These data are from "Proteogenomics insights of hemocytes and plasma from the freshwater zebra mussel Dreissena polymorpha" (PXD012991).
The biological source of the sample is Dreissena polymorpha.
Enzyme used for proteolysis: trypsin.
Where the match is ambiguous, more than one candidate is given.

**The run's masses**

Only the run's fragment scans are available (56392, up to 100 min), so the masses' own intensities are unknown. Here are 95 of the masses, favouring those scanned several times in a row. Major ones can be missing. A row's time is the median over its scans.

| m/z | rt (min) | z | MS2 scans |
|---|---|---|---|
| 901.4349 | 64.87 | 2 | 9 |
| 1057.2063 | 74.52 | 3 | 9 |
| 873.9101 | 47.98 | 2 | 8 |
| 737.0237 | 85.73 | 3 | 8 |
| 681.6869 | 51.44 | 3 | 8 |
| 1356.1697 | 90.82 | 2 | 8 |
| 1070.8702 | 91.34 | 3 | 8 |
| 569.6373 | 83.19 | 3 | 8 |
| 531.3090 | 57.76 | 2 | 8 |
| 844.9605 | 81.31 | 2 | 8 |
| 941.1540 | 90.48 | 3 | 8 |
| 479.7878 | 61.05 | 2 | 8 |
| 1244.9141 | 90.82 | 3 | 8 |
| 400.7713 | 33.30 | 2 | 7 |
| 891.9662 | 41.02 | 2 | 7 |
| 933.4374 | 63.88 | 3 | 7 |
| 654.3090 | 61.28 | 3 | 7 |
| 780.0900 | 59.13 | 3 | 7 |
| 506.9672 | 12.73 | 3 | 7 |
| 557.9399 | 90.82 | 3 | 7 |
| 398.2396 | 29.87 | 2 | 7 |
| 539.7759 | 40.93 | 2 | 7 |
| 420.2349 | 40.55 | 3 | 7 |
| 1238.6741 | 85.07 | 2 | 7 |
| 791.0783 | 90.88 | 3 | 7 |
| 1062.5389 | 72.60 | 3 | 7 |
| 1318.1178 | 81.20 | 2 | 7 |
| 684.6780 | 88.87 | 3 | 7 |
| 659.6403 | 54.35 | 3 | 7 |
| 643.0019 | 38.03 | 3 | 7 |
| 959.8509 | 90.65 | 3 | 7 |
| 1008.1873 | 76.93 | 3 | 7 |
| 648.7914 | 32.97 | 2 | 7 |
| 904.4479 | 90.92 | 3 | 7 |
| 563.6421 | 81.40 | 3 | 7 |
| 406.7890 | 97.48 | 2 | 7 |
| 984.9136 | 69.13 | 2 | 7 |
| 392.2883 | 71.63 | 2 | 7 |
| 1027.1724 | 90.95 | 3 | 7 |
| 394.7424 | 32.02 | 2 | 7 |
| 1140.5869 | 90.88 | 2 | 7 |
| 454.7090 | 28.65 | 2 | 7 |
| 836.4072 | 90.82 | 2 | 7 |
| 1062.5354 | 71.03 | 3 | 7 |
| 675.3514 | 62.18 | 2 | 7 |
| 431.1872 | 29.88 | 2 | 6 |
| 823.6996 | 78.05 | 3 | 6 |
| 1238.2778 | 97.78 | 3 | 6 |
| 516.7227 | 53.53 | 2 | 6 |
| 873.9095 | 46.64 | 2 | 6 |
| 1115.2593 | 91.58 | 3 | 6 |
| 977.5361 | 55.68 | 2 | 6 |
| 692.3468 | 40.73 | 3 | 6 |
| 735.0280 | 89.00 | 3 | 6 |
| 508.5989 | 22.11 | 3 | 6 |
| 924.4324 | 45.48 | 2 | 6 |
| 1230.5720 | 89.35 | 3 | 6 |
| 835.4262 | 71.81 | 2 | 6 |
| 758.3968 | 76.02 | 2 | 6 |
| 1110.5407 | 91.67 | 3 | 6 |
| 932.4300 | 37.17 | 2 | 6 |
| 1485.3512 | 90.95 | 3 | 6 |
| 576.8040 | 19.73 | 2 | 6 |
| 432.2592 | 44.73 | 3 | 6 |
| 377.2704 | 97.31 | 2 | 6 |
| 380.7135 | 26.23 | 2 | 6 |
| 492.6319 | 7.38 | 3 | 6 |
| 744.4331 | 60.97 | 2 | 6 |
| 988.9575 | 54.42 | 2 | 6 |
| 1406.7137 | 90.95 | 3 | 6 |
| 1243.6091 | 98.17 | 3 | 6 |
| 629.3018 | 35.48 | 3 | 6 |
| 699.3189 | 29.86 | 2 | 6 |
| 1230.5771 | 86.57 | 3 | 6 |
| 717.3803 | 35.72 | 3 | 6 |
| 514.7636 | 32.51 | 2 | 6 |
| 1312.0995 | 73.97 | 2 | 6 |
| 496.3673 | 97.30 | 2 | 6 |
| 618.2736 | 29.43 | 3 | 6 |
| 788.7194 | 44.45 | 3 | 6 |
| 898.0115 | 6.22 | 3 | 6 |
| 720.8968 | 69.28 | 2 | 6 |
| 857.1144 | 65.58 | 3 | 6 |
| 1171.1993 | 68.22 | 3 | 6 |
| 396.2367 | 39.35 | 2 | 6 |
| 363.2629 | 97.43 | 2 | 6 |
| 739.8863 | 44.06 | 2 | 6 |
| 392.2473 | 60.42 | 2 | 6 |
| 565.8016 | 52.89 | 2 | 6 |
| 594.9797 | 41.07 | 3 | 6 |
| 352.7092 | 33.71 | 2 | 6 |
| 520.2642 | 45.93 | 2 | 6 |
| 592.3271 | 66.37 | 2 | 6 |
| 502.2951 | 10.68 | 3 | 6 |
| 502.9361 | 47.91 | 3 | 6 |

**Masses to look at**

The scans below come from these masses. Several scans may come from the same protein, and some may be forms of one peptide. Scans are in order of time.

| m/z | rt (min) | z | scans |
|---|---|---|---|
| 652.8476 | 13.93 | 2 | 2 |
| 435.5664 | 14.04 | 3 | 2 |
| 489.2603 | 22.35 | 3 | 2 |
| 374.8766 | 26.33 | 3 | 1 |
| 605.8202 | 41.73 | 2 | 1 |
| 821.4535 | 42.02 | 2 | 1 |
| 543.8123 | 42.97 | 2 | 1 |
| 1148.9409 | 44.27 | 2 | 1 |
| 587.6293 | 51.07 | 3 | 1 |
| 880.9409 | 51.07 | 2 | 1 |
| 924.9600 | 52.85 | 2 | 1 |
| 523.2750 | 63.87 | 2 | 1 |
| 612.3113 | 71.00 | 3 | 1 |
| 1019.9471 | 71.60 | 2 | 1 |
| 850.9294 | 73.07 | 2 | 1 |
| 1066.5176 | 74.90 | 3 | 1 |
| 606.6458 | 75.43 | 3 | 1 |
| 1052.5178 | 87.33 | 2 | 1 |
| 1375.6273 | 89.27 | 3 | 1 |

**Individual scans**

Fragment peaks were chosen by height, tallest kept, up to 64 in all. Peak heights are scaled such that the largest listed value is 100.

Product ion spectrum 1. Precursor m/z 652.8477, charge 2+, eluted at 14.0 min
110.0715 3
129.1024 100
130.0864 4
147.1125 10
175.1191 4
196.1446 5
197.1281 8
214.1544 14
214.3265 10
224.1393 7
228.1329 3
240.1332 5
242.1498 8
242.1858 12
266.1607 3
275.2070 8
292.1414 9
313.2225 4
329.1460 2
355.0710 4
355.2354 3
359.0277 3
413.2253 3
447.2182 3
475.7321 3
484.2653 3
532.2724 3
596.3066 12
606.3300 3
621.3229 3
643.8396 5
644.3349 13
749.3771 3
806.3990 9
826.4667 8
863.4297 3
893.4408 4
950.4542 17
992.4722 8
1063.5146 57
Peptide: QLLGSGGAHAHTR [very high]
From: Uncharacterized protein (DPMN_186676, A0A9D4I6R0)
Ions assigned:
ion	m/z
immonium H	110.0715
y1	175.1191
a2	214.1544
b2-H2O	224.1393
b2	242.1498
b3	355.2354
y3	413.2253
y9++	447.2182
y10++	475.7321
y4	484.2653
y11++	532.2724
b7-NH3	596.3066
y5	621.3229
prec-H2O++	643.8396
prec-NH3++	644.3349
y7	749.3771
y8	806.3990
y9	893.4408
y10	950.4542

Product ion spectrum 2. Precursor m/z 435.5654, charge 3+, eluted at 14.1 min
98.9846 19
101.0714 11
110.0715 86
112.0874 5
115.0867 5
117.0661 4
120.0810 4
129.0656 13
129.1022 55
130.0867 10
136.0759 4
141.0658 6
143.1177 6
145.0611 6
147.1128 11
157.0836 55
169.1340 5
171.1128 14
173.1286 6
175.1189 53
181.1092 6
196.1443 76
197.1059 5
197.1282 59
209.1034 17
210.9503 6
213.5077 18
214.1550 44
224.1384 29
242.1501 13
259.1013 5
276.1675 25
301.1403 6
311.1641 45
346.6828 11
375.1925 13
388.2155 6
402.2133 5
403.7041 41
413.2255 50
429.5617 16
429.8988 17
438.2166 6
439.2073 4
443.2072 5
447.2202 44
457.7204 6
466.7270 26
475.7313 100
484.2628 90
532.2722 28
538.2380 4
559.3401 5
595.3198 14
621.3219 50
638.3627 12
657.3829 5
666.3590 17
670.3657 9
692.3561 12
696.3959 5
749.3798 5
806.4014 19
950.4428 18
Same neutral mass as scan 1, in a different charge state and at about the same time. Shared peaks include scan 1's y3, y4, y5, y7, y8, y9++, y10++ and y11++.
Peptide: QLLGSGGAHAHTR [very high]
From: Uncharacterized protein (DPMN_186676, A0A9D4I6R0)
Ions assigned:
ion	m/z
a1	101.0714
immonium H	110.0715
immonium R-NH3	112.0874
int GS-CO	117.0661
int GA	129.0656
int LG-CO	143.1177
int GS	145.0611
int LG	171.1128
y1	175.1189
int AH-CO	181.1092
int AH	209.1034
a2	214.1550
b2-H2O	224.1384
b2	242.1501
int GSGG	259.1013
y2	276.1675
y5++	311.1641
y6++	346.6828
y7++	375.1925
b9-H2O++	402.2133
y8++	403.7041
y3	413.2255
prec-H2O+++	429.5617
prec-H2O+++ isotope	429.8988
y9++	447.2202
y10-H2O++	466.7270
y10++	475.7313
y4	484.2628
y11++	532.2722
b7-H2O	595.3198
y5	621.3219
b8-H2O	666.3590
y6	692.3561
y7	749.3798
y8	806.4014

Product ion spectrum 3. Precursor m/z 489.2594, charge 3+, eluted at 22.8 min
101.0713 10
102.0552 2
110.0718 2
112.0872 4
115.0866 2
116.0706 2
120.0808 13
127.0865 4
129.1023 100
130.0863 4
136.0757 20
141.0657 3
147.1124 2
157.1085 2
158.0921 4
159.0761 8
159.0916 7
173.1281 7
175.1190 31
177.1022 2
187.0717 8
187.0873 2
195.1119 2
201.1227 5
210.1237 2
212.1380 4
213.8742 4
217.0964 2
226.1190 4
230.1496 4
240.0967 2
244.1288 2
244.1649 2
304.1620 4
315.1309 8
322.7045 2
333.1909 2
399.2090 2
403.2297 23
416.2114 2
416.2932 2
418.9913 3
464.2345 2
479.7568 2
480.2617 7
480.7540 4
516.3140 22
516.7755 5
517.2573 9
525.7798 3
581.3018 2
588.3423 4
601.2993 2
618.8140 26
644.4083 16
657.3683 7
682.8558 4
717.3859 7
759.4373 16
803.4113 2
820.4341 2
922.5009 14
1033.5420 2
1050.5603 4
Peptide: TKGEQYDKIVER [very high]
From: Protein quiver (DPMN_185847, A0A9D4DPE0)
Ions assigned:
ion	m/z
immonium Q	101.0713
immonium E	102.0552
immonium R-NH3	112.0872
immonium Y	136.0757
y1-H2O	157.1085
y1-NH3	158.0921
int GE-CO	159.0761
y1	175.1190
int GE	187.0717
b2-H2O	212.1380
b2	230.1496
int DK	244.1288
y2	304.1620
int GEQ	315.1309
y5++	322.7045
y3	403.2297
b4	416.2114
y4	516.3140
y8-H2O++	516.7755
y8++	525.7798
y9-H2O++	581.3018
y10++	618.8140
y5	644.4083
y11++	682.8558
y6	759.4373
y7	922.5009
y8-NH3	1033.5420
y8	1050.5603

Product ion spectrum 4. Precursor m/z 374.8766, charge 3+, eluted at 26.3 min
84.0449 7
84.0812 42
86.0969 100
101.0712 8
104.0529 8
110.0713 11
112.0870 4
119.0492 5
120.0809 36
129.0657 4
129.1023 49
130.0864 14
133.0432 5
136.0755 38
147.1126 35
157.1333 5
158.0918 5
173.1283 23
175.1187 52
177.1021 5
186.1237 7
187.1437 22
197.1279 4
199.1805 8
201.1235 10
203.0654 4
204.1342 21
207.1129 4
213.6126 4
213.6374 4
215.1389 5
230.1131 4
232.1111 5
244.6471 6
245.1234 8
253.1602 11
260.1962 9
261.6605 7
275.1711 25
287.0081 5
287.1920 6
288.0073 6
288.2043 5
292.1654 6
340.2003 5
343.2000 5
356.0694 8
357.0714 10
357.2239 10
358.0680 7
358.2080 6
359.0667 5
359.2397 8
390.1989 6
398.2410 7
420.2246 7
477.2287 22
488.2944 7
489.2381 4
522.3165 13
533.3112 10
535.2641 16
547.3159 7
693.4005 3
Peptide: YKQLLSDAGK [very high]
From: Uncharacterized protein (DPMN_107826, A0A9D4K7M1)
Ions assigned:
ion	m/z
immonium Q-NH3	84.0449
immonium K-NH3	84.0812
immonium L/I	86.0969
immonium Q	101.0712
y1-H2O	129.1023
y1-NH3	130.0864
immonium Y	136.0755
y1	147.1126
y2-H2O	186.1237
y2	204.1342
y5-H2O++	230.1131
y3	275.1711
b2	292.1654
y7-H2O++	343.2000
b6-H2O++	358.2080
y4	390.1989
b3	420.2246
y5	477.2287
b4	533.3112

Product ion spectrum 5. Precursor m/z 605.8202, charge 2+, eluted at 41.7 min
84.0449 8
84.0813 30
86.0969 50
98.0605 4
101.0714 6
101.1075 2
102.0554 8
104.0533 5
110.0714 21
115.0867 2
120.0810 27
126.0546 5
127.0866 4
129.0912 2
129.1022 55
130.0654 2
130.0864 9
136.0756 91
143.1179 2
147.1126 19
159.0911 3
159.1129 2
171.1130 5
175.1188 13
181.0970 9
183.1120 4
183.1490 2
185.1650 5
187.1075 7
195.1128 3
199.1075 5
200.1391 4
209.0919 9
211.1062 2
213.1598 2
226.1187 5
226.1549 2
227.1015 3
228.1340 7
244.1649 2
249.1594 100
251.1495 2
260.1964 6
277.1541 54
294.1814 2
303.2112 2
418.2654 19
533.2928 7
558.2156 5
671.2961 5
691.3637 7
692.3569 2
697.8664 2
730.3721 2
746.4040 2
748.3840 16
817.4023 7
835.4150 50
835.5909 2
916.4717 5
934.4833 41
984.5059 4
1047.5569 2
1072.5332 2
Peptide: YLVSGSADGTLK [very high]
From: Uncharacterized protein (DPMN_186676, A0A9D4I6R0)
Ions assigned:
ion	m/z
immonium K-NH3	84.0813
immonium L/I	86.0969
immonium K	101.1075
y1-H2O	129.1022
y1-NH3	130.0864
immonium Y	136.0756
y1	147.1126
int VS-CO	159.1129
int LV-CO	185.1650
int VS	187.1075
int LV	213.1598
a2	249.1594
y2	260.1964
b2	277.1541
y4	418.2654
y5	533.2928
y7	691.3637
y8-H2O	730.3721
y8	748.3840
y9-H2O	817.4023
y9	835.4150
y10-H2O	916.4717
y10	934.4833

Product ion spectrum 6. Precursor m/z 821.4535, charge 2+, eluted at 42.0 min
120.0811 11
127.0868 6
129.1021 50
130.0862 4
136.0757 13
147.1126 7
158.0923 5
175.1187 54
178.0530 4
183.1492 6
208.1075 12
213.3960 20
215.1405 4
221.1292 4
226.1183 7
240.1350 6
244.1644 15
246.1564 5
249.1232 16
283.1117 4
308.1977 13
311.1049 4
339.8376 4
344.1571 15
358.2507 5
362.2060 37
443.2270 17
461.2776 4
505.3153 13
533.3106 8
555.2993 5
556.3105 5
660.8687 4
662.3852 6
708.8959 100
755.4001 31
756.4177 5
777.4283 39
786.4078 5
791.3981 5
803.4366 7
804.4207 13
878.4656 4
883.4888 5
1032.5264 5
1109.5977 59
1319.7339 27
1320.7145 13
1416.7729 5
Peptide: GPAPPLPEKPPSVAER [high]
From: Uncharacterized protein (DPMN_065357, A0A9D4CFM2)
Ions assigned:
ion	m/z
a2	127.0868
y1-NH3	158.0923
y1	175.1187
b3-H2O	208.1075
b3	226.1183
int PPL	308.1977
a6	505.3153
b6	533.3106
y10++	555.2993
b14-H2O++	660.8687
int PPLPEK	662.3852
y13++	708.8959
y7	755.4001
y8	883.4888
y10	1109.5977
y12	1319.7339
b14-H2O	1320.7145
y13	1416.7729

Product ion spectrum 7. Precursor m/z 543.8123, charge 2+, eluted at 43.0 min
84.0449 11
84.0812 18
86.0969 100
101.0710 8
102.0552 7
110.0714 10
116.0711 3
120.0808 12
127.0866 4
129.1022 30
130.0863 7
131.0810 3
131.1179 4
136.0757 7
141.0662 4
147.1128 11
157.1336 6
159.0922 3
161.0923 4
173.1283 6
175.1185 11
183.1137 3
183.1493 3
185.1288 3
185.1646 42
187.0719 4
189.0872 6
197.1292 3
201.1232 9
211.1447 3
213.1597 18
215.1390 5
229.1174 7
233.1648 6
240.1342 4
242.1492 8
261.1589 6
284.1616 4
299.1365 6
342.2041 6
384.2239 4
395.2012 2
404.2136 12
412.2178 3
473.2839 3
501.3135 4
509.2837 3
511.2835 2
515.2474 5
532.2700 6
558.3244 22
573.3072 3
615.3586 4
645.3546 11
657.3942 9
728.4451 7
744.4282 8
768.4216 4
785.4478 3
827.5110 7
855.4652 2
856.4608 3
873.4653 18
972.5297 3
Peptide: TSLQVPSNIK [very high]
From: Uncharacterized protein (DPMN_186676, A0A9D4I6R0)
Ions assigned:
ion	m/z
immonium Q-NH3	84.0449
immonium K-NH3	84.0812
immonium L/I	86.0969
immonium Q	101.0710
y1-H2O	129.1022
y1-NH3	130.0863
y1	147.1128
a2	161.0923
b2	189.0872
b3-H2O	284.1616
int PSN	299.1365
y7-H2O++	384.2239
b4-H2O	412.2178
b5-H2O	511.2835
y5	558.3244
y6	657.3942
y7-NH3	768.4216
y7	785.4478

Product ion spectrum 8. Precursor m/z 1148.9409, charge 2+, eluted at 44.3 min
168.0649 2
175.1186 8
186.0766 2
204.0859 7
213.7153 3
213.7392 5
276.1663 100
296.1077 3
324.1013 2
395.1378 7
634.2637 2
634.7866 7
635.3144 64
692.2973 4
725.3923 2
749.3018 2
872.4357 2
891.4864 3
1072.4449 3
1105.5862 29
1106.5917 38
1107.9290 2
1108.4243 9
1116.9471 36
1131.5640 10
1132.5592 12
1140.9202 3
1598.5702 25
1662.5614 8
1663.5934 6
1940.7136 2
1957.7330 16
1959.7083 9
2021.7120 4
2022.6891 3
Peptide: C[Carbamidomethyl]YAC[Carbamidomethyl]PM[Oxidation]DDTTC[Carbamidomethyl]RDPFDTR [high]
From: Protein quiver (DPMN_185847, A0A9D4DPE0)
Ions assigned:
ion	m/z
y1	175.1186
y2	276.1663
a2	296.1077
b2	324.1013
b3	395.1378
y10++	634.7866
y5	635.3144
y11++	692.2973
b13-CH4SO	1598.5702
b13	1662.5614
b16	2021.7120

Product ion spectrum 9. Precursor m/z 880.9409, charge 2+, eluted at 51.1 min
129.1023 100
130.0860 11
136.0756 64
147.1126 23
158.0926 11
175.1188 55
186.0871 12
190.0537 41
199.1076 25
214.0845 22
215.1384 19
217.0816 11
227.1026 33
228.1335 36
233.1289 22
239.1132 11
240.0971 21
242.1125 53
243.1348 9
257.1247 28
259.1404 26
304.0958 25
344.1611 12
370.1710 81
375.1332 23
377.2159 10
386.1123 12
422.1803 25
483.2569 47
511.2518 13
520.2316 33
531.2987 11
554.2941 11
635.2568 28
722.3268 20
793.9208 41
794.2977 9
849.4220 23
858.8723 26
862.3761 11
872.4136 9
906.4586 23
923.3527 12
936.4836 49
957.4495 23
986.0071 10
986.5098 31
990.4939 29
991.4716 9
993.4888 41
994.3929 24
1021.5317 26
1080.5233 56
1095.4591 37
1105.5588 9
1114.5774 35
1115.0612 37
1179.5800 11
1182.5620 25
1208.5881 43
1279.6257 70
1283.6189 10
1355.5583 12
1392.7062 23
Peptide: VQIHTGPAPFAMYSNK [high]
From: Uncharacterized protein (DPMN_186676, A0A9D4I6R0)
Ions assigned:
ion	m/z
y1-H2O	129.1023
y1-NH3	130.0860
immonium Y	136.0756
y1	147.1126
b2	228.1335
y4	511.2518
y8	957.4495
y11	1182.5620
y12	1283.6189

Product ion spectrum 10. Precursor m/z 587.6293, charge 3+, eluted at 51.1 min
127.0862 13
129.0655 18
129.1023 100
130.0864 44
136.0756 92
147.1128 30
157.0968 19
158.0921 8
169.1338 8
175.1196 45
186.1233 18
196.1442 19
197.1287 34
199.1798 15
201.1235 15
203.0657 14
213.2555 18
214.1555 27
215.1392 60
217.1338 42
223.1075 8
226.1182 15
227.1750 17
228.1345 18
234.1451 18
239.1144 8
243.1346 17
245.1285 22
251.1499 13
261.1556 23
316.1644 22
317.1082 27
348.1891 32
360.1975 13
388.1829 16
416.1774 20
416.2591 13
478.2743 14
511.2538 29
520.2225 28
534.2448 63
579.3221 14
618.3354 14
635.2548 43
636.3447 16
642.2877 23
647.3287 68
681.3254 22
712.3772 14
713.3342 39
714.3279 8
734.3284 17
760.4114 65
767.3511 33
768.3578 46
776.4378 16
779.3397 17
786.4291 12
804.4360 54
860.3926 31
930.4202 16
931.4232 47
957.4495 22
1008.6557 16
The same neutral mass as scan 9, in a different charge state and at about the same time. Shared peaks include that scan's b2, y1, y4 and y8.
Peptide: VQIHTGPAPFAMYSNK [very high]
From: Uncharacterized protein (DPMN_186676, A0A9D4I6R0)
Ions assigned:
ion	m/z
y1-H2O	129.1023
y1-NH3	130.0864
immonium Y	136.0756
y1	147.1128
int GPA	226.1182
b2	228.1345
y2	261.1556
int APF	316.1644
y3	348.1891
b4	478.2743
y4	511.2538
b5	579.3221
b6-H2O	618.3354
b6	636.3447
y5	642.2877
y6	713.3342
a8	776.4378
b8-H2O	786.4291
b8	804.4360
y7	860.3926
y8	957.4495

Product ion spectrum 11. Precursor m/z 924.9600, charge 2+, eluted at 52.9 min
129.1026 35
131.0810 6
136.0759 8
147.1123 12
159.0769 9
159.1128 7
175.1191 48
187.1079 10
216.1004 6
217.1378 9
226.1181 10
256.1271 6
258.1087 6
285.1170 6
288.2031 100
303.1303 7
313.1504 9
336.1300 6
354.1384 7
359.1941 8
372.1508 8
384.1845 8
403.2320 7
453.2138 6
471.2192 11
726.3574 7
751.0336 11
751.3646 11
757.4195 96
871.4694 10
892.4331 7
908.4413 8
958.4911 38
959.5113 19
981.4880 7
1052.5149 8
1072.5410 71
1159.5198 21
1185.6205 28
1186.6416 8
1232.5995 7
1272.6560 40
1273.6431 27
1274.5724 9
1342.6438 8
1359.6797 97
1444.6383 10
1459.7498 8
Peptide: SAGSSVSSLNSNPGSLDLR as its M+1 isotope [very high]
From: Uncharacterized protein (DPMN_065357, A0A9D4CFM2)
Ions assigned:
ion	m/z
a2	131.0810
b2	159.0769
int SV-CO	159.1128
y1	175.1191
int SV	187.1079
b3	216.1004
b4-H2O	285.1170
y2	288.2031
b4	303.1303
b5-H2O	372.1508
y3	403.2320
b6-H2O	471.2192
y7	757.4195
y8	871.4694
y9	958.4911
y10	1072.5410
y11	1185.6205
y12	1272.6560
y13-NH3	1342.6438
y13	1359.6797

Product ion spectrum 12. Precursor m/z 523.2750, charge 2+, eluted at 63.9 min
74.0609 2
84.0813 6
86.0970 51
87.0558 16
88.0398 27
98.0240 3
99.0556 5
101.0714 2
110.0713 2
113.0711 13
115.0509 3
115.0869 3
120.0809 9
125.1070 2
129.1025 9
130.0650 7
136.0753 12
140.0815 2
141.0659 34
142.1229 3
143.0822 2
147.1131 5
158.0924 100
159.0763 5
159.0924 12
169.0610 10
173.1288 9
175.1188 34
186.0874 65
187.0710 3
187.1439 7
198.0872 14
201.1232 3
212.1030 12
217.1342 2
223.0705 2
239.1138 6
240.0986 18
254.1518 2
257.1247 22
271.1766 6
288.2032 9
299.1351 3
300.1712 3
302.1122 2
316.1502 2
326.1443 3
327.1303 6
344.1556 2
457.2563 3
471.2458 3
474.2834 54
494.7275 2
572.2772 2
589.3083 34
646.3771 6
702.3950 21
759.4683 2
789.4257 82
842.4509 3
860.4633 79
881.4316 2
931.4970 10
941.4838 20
Peptide: NAASLDWLR [very high]
From: Uncharacterized protein (DPMN_107826, A0A9D4K7M1)
Ions assigned:
ion	m/z
immonium L/I	86.0970
a1	87.0558
immonium D	88.0398
int AA-CO	115.0869
int AS-H2O	141.0659
int AA	143.0822
a2	158.0924
int AS	159.0763
immonium W	159.0924
b2-NH3	169.0610
int SL-CO	173.1288
y1	175.1188
b2	186.0874
int SL	201.1232
b3-H2O	239.1138
b3-NH3	240.0986
b3	257.1247
y2-NH3	271.1766
y2	288.2032
int WL	300.1712
int DW	302.1122
int SLD	316.1502
b4-H2O	326.1443
b4-NH3	327.1303
b4	344.1556
y3-NH3	457.2563
y3	474.2834
y4	589.3083
y5	702.3950
y6	789.4257
y7-H2O	842.4509
y7	860.4633
y8	931.4970

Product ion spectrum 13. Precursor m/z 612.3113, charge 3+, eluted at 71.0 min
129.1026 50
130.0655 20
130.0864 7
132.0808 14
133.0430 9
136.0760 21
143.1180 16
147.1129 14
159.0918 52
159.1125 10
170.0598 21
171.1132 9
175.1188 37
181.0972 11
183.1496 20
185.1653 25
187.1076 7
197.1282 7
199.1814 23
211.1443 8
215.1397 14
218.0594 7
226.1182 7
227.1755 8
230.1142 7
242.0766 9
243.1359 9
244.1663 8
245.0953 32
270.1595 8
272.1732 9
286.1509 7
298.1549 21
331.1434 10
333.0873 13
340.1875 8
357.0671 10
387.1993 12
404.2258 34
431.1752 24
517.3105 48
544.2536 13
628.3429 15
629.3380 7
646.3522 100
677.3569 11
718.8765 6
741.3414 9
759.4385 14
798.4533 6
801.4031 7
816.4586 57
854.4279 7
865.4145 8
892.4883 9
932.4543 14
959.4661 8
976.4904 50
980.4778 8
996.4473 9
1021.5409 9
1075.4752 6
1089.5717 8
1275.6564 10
Peptide: WKPM[Oxidation]WLC[Carbamidomethyl]GIELTQR as its M+1 isotope [very high]
From: Glyoxylate reductase/hydroxypyruvate reductase (DPMN_168429, A0A9D4IZM8)
Ions assigned:
ion	m/z
immonium C(cam)	133.0430
int GI-CO	143.1180
immonium W	159.0918
int GI	171.1132
y1	175.1188
int LT-H2O	197.1282
int LT	215.1397
int C[Carbamidomethyl]G	218.0594
int TQ	230.1142
int IE	243.1359
int PM[Oxidation]	245.0953
y2-NH3	286.1509
b2-NH3	298.1549
int LC[Carbamidomethyl]G	331.1434
y3-NH3	387.1993
y3	404.2258
int PM[Oxidation]W	431.1752
y4	517.3105
y5-H2O	628.3429
y5	646.3522
y6	759.4385
y7-H2O	798.4533
y7	816.4586
y8-NH3	959.4661
y8	976.4904
y9	1089.5717
y10	1275.6564

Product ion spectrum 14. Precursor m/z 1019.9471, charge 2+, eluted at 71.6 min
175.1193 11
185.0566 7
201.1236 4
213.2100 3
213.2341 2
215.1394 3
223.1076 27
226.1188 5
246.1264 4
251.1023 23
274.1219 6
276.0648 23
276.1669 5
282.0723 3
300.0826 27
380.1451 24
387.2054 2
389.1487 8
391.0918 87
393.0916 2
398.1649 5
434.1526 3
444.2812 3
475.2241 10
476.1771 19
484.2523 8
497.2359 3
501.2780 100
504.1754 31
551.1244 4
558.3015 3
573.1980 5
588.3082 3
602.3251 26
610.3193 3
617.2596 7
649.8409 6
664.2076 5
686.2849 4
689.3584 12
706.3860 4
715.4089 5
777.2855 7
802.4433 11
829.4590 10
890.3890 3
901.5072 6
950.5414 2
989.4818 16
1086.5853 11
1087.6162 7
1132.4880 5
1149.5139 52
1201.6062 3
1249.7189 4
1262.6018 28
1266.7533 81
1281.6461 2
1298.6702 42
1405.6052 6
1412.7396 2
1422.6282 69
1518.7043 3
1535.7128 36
Peptide: DC[Carbamidomethyl]DIIC[Carbamidomethyl]IC[Carbamidomethyl]C[Carbamidomethyl]NLTPQTR [very high]
From: Glyoxylate reductase/hydroxypyruvate reductase (DPMN_168429, A0A9D4IZM8)
Ions assigned:
ion	m/z
y1	175.1193
int LT	215.1394
int PQ	226.1188
int IC[Carbamidomethyl]-CO	246.1264
int IC[Carbamidomethyl]	274.1219
b2	276.0648
y2	276.1669
int IIC[Carbamidomethyl]	387.2054
int C[Carbamidomethyl]DI	389.1487
b3	391.0918
int C[Carbamidomethyl]IC[Carbamidomethyl]	434.1526
y4-NH3	484.2523
y4	501.2780
b4	504.1754
y5	602.3251
b5	617.2596
y6	715.4089
b6	777.2855
y7	829.4590
y8	989.4818
y9-NH3	1132.4880
y9	1149.5139
y10	1262.6018
y11-NH3	1405.6052
y11	1422.6282
y12	1535.7128

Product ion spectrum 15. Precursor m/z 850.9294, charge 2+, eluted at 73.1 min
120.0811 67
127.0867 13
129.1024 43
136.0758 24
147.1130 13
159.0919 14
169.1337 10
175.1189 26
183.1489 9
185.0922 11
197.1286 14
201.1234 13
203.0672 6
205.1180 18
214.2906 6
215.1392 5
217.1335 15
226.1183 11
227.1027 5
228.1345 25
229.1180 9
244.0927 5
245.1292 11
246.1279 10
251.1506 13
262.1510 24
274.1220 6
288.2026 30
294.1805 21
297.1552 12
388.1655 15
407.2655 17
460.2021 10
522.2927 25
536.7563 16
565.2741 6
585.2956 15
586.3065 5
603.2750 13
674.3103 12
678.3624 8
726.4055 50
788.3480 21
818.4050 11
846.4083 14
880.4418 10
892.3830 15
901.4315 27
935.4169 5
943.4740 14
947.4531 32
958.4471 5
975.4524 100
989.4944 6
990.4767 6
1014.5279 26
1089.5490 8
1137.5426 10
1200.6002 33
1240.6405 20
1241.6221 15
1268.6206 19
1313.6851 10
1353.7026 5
Peptide: VQC[Carbamidomethyl]IWLINAPEDSR [very high]
From: Uncharacterized protein (DPMN_066828, A0A9D3YW86)
Ions assigned:
ion	m/z
immonium W	159.0919
y1	175.1189
b2	228.1345
y2	262.1510
b3	388.1655
int C[Carbamidomethyl]IW	460.2021
y5	603.2750
y6	674.3103
y7	788.3480
y8	901.4315
y9	1014.5279
y10	1200.6002
y11	1313.6851

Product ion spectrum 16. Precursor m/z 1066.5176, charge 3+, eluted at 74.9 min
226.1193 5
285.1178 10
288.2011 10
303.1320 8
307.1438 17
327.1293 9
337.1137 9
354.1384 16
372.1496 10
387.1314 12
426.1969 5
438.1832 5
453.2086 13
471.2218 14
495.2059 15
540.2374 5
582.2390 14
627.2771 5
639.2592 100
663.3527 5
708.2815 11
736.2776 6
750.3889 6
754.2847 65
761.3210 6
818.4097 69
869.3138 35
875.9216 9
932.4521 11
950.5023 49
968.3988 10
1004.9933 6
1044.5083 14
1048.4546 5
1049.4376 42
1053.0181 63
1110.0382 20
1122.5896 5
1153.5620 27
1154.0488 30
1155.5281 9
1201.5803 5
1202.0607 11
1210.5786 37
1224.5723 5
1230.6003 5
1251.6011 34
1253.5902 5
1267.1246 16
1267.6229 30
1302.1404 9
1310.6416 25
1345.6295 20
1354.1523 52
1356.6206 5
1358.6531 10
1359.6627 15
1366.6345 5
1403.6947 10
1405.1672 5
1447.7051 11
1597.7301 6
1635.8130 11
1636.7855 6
Peptide: SAGSSVSSLNSNPGSLDLRDGEDSLSGFINGR as its M+2 isotope [very high]
From: Uncharacterized protein (DPMN_065357, A0A9D4CFM2)
Ions assigned:
ion	m/z
b4-H2O	285.1178
b4	303.1320
b5-H2O	372.1496
b6-H2O	471.2218
y6	663.3527
y7	750.3889
y15++	818.4097
y16++	875.9216
y17++	932.4521
y9	950.5023
y20-NH3++	1044.5083
y20++	1053.0181
y21++	1110.0382
y22++	1153.5620
y23-H2O++	1201.5803
y23-NH3++	1202.0607
y23++	1210.5786
y12	1251.6011
y24++	1267.1246
y24++ isotope	1267.6229
y25-NH3++	1302.1404
y25++	1310.6416
y26-NH3++	1345.6295
y26++	1354.1523
y13	1366.6345
y27++	1403.6947
y15	1635.8130

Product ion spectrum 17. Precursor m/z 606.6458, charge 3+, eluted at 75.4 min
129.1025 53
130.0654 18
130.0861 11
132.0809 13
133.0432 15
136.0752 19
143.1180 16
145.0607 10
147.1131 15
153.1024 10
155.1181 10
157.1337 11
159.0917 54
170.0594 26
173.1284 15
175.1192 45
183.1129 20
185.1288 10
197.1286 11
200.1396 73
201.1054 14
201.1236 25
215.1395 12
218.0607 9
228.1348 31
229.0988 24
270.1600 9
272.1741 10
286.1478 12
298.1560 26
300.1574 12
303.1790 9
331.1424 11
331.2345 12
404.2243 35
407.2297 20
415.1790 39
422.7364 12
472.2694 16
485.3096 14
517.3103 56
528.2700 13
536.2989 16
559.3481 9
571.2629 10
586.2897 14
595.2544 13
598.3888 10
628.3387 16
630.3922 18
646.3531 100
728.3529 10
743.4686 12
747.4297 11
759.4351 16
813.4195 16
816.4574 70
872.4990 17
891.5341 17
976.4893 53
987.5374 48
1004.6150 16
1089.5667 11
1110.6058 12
Peptide: WKPMWLC[Carbamidomethyl]GIELTQR [very high]
From: Glyoxylate reductase/hydroxypyruvate reductase (DPMN_168429, A0A9D4IZM8)
Ions assigned:
ion	m/z
immonium C(cam)	133.0432
immonium W	159.0917
y1	175.1192
y2-NH3	286.1478
b2-NH3	298.1560
int GIE	300.1574
y2	303.1790
int LC[Carbamidomethyl]G	331.1424
y3	404.2243
int PMW	415.1790
y4	517.3103
y5-H2O	628.3387
y5	646.3531
y6	759.4351
y7	816.4574
y8	976.4893
y9	1089.5667

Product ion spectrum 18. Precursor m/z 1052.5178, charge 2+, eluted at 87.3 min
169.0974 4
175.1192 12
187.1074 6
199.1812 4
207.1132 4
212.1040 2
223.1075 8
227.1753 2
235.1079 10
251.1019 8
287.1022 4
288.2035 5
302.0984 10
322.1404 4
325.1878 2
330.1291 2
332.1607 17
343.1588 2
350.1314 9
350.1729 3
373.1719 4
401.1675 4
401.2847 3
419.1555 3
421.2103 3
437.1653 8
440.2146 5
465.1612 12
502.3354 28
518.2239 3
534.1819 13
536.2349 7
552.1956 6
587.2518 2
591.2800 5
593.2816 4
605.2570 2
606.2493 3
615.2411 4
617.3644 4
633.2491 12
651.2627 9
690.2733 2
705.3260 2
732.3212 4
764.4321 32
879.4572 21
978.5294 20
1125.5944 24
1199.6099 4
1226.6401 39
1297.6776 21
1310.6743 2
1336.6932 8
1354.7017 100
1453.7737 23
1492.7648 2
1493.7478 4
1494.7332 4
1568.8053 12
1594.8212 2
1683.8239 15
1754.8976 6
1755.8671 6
Peptide: VSYADDVGATFVDFDTLLR [very high]
From: Glyoxylate reductase/hydroxypyruvate reductase (DPMN_168429, A0A9D4IZM8)
Ions assigned:
ion	m/z
b2-H2O	169.0974
y1	175.1192
b2	187.1074
int LL-CO	199.1812
int YA-CO	207.1132
int SY-CO	223.1075
int LL	227.1753
int YA	235.1079
int SY	251.1019
y2	288.2035
int ADD	302.0984
int SYA	322.1404
int DDV	330.1291
b3-H2O	332.1607
int DVGA	343.1588
b3	350.1729
int ADDV	401.1675
y3	401.2847
b4	421.2103
int SYAD	437.1653
int YADD	465.1612
y4	502.3354
b5-H2O	518.2239
b5	536.2349
y5	617.3644
b6-H2O	633.2491
b6	651.2627
b7-H2O	732.3212
y6	764.4321
y7	879.4572
y8	978.5294
y9	1125.5944
y10	1226.6401
y11	1297.6776
y12-H2O	1336.6932
y12	1354.7017
y13	1453.7737
y14	1568.8053
y15	1683.8239

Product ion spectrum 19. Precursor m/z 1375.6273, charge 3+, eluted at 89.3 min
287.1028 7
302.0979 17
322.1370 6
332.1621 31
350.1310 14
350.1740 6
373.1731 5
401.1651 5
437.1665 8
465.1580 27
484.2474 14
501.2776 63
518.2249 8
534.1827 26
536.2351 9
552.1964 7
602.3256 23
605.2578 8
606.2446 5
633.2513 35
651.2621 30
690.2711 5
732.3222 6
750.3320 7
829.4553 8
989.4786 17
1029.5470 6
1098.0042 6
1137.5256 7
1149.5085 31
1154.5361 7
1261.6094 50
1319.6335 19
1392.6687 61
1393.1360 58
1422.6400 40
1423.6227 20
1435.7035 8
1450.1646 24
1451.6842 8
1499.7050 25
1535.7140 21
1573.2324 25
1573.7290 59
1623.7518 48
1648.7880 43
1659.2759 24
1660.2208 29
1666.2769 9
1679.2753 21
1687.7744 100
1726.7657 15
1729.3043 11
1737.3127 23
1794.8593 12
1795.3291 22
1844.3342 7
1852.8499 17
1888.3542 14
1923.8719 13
Peptide: VSYADDVGATFVDFDTLLRDC[Carbamidomethyl]DIIC[Carbamidomethyl]IC[Carbamidomethyl]C[Carbamidomethyl]NLTPQTR as its M+1 isotope [very high]
From: Glyoxylate reductase/hydroxypyruvate reductase (DPMN_168429, A0A9D4IZM8)
Ions assigned:
ion	m/z
int ADD	302.0979
int SYA	322.1370
b3-H2O	332.1621
b3	350.1740
int ADDV	401.1651
int SYAD	437.1665
y4-NH3	484.2474
y4	501.2776
b5-H2O	518.2249
b5	536.2351
y5	602.3256
b6-H2O	633.2513
b6	651.2621
b7-H2O	732.3222
b7	750.3320
y7	829.4553
y8	989.4786
y17++	1098.0042
y9	1149.5085
y18++	1154.5361
y20++	1261.6094
y22++	1392.6687
y11	1422.6400
y23++	1450.1646
y24++	1499.7050
y12	1535.7140
y25++	1573.2324
y25++ isotope	1573.7290
y26++	1623.7518
y13	1648.7880
y27++	1659.2759
y28-NH3++	1679.2753
y28++	1687.7744
y29++	1737.3127
y30++	1794.8593
y15	1923.8719

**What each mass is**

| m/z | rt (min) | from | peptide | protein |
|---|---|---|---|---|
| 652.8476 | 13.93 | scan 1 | QLLGSGGAHAHTR | Uncharacterized protein (A0A9D4I6R0) |
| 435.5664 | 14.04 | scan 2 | QLLGSGGAHAHTR | Uncharacterized protein (A0A9D4I6R0) |
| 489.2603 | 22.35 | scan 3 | TKGEQYDKIVER | Protein quiver (A0A9D4DPE0) |
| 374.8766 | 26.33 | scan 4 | YKQLLSDAGK | Uncharacterized protein (A0A9D4K7M1) |
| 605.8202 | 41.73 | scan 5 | YLVSGSADGTLK | Uncharacterized protein (A0A9D4I6R0) |
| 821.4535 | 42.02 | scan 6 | GPAPPLPEKPPSVAER | Uncharacterized protein (A0A9D4CFM2) |
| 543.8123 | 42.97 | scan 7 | TSLQVPSNIK | Uncharacterized protein (A0A9D4I6R0) |
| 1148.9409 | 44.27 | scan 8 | C[Carbamidomethyl]YAC[Carbamidomethyl]PM[Oxidation]DDTTC[Carbamidomethyl]RDPFDTR | Protein quiver (A0A9D4DPE0) |
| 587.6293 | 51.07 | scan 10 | VQIHTGPAPFAMYSNK | Uncharacterized protein (A0A9D4I6R0) |
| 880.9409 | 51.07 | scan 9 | VQIHTGPAPFAMYSNK | Uncharacterized protein (A0A9D4I6R0) |
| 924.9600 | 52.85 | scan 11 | SAGSSVSSLNSNPGSLDLR as its M+1 isotope | Uncharacterized protein (A0A9D4CFM2) |
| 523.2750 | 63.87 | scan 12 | NAASLDWLR | Uncharacterized protein (A0A9D4K7M1) |
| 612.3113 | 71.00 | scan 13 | WKPM[Oxidation]WLC[Carbamidomethyl]GIELTQR as its M+1 isotope | Glyoxylate reductase/hydroxypyruvate reductase (A0A9D4IZM8) |
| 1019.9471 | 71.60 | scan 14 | DC[Carbamidomethyl]DIIC[Carbamidomethyl]IC[Carbamidomethyl]C[Carbamidomethyl]NLTPQTR | Glyoxylate reductase/hydroxypyruvate reductase (A0A9D4IZM8) |
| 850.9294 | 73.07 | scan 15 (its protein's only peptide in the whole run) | VQC[Carbamidomethyl]IWLINAPEDSR | Uncharacterized protein (A0A9D3YW86) (rests on one peptide) |
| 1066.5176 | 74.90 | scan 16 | SAGSSVSSLNSNPGSLDLRDGEDSLSGFINGR as its M+2 isotope | Uncharacterized protein (A0A9D4CFM2) |
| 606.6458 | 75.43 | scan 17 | WKPMWLC[Carbamidomethyl]GIELTQR | Glyoxylate reductase/hydroxypyruvate reductase (A0A9D4IZM8) |
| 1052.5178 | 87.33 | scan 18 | VSYADDVGATFVDFDTLLR | Glyoxylate reductase/hydroxypyruvate reductase (A0A9D4IZM8) |
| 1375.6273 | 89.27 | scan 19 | VSYADDVGATFVDFDTLLRDC[Carbamidomethyl]DIIC[Carbamidomethyl]IC[Carbamidomethyl]C[Carbamidomethyl]NLTPQTR as its M+1 isotope | Glyoxylate reductase/hydroxypyruvate reductase (A0A9D4IZM8) |

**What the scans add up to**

- Scans 1, 2, 5, 7, 9 and 10: 4 peptides of Uncharacterized protein (DPMN_186676, A0A9D4I6R0). These scans cover residues 173-188, 213-222, 795-807 and 820-831 of its 932 residues.
- Scans 3 and 8: 2 peptides of Protein quiver (DPMN_185847, A0A9D4DPE0). These scans cover residues 25-42 and 56-67 of its 124 residues.
- Scans 4 and 12: 2 peptides of Uncharacterized protein (DPMN_107826, A0A9D4K7M1). These scans cover residues 56-65 and 177-185 of its 206 residues.
- Scans 6, 11 and 16: 3 peptides of Uncharacterized protein (DPMN_065357, A0A9D4CFM2). These scans cover residues 17-32 and 72-103 of its 171 residues.
- Scans 13, 14, 17, 18 and 19: 4 peptides of Glyoxylate reductase/hydroxypyruvate reductase (DPMN_168429, A0A9D4IZM8). These scans cover residues 139-152 and 186-220 of its 325 residues.